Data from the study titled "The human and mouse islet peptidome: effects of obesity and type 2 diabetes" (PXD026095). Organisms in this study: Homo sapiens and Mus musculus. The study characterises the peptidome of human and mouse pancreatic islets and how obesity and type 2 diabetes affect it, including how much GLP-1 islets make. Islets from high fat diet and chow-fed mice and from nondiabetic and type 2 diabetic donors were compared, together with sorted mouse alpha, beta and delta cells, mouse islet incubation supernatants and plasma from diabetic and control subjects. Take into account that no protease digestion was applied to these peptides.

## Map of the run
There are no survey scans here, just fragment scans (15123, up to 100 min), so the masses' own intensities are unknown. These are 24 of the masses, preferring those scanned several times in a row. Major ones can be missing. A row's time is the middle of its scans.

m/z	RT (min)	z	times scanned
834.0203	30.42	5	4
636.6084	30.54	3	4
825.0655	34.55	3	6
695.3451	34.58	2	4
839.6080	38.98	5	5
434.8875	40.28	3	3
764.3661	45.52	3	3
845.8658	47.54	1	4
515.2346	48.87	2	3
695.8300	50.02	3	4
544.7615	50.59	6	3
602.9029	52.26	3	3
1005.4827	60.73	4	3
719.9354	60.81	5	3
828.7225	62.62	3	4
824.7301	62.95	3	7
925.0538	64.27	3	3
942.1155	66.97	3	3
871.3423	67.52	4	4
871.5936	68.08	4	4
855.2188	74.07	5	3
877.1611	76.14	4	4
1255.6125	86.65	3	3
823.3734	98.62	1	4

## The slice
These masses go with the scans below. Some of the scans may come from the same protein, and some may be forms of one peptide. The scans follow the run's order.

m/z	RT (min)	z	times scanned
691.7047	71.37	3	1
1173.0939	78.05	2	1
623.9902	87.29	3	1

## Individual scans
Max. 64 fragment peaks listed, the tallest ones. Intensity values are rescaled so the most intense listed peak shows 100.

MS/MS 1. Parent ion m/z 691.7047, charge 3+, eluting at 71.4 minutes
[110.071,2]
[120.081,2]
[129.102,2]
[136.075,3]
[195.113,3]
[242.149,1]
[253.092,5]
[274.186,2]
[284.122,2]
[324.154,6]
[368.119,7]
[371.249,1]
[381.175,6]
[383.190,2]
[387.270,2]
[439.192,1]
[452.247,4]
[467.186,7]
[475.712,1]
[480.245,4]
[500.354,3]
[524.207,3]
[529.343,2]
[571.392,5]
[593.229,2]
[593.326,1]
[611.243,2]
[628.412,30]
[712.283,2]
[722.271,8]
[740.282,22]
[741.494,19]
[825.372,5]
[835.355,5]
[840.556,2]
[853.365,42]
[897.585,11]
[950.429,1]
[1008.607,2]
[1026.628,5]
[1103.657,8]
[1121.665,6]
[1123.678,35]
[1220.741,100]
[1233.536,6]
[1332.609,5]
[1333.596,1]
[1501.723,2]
Top hit: DHDVGSELPPEGVLGALLRV (confident)
From: ProSAAS (PCSK1N, Q9UHG2, Homo sapiens)
Fragment matches: 274.186 = y2 +RV; 387.270 = y3 +L; 500.354 = y4 +L; 571.392 = y5 +A; 628.412 = y6 +G; 741.494 = y7 +L; 371.249 = y7 2+; 840.556 = y8 +V; 897.585 = y9 +G; 1026.628 = y10 +E; 1123.678 = y11 +P; 1220.741 = y12 +P; 253.092 = b2 +DH; 368.119 = b3 +D; 467.186 = b4 +V; 524.207 = b5 +G; 611.243 = b6 +S; 740.282 = b7 +E; 853.365 = b8 +L; 475.712 = b9 2+ +P; 1233.536 = b12 +PEG; 1332.609 = b13 +V; 1008.607 = y10-H2O; 593.229 = b6-H2O; 722.271 = b7-H2O; 835.355 = b8-H2O; 439.192 = a4; 712.283 = a7; 825.372 = a8; 195.113 = internal PP; 242.149 = internal LGA; 284.122 = internal PEG; 324.154 = internal PPE; 381.175 = internal PPEG; 383.190 = internal PEGV; 480.245 = internal PPEGV; 593.326 = internal PPEGVL; 110.071 = immonium H

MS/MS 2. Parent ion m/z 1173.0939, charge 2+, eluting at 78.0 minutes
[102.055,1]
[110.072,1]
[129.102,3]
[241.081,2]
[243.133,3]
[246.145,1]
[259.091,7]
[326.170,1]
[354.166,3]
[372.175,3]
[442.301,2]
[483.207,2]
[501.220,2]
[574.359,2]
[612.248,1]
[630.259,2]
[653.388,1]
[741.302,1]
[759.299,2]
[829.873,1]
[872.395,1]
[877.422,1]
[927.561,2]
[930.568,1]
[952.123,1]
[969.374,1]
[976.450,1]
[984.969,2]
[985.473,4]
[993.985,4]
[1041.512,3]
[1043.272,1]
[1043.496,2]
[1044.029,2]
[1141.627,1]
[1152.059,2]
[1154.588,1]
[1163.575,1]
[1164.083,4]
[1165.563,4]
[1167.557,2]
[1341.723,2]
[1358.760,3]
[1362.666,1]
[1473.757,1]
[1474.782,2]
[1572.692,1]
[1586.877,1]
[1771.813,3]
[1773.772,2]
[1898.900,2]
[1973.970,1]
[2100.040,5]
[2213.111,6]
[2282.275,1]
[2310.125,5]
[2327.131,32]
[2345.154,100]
Top hit: EELEEELDEAVERSLKSILN (confident)
From: Neuroendocrine convertase 2 (PCSK2, P16519, Homo sapiens)
Fragment matches: 246.145 = y2 +LN; 574.359 = y5 +KSI; 930.568 = y8 +RSL; 1358.760 = y12; 1586.877 = y14 +LD; 1973.970 = y17 +EEE; 1044.029 = y18 2+ +L; 259.091 = b2 +EE; 372.175 = b3 +L; 501.220 = b4 +E; 630.259 = b5 +E; 759.299 = b6 +E; 872.395 = b7 +L; 829.873 = b14 2+; 1771.813 = b15 +L; 993.985 = b17 2+ +KS; 2100.040 = b18 +I; 2213.111 = b19 +L; 1341.723 = y12-NH3; 241.081 = b2-H2O; 354.166 = b3-H2O; 483.207 = b4-H2O; 612.248 = b5-H2O; 741.302 = b6-H2O; 877.422 = b15-H2O 2+; 984.969 = b17-H2O 2+; 985.473 = b17-NH3 2+; 1041.512 = b18-H2O 2+; 102.055 = a1; 1164.083 = parent-H2O 2+; 2345.154 = parent; 442.301 = internal LKSI

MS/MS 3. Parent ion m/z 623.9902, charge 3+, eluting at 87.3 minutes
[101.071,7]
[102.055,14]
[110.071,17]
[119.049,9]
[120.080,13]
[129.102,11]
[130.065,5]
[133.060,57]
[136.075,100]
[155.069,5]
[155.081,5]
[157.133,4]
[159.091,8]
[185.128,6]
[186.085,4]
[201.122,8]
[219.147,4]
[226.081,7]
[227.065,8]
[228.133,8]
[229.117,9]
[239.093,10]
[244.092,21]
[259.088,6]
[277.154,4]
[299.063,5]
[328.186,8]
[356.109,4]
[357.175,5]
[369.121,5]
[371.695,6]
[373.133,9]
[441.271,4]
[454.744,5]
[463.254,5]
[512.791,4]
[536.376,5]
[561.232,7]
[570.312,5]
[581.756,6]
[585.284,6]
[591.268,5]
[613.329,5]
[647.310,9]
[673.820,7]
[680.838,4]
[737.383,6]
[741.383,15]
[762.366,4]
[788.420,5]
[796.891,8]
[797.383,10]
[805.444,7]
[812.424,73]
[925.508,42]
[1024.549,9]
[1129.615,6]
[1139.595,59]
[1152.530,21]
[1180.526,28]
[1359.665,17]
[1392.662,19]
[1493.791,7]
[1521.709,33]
Top hit: DDRLLQALVDILNEEN (probable)
From: Neuroendocrine convertase 1 (PCSK1, P29120, Homo sapiens)
Fragment matches: 133.060 = y1 +N; 613.329 = b5; 741.383 = b6 +Q; 812.424 = b7 +A; 925.508 = b8 +L; 463.254 = b8 2+; 512.791 = b9 2+ +V; 1139.595 = b10 +D; 244.092 = y2-H2O; 373.133 = y3-H2O; 454.744 = b8-NH3 2+; 328.186 = internal LVD; 357.175 = internal LNE; 441.271 = internal LVDI; 101.071 = immonium Q; 102.055 = immonium E

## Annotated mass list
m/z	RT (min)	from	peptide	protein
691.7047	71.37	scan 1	DHDVGSELPPEGVLGALLRV	PCSK1N
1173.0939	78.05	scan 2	EELEEELDEAVERSLKSILN	PCSK2
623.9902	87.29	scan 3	DDRLLQALVDILNEEN	PCSK1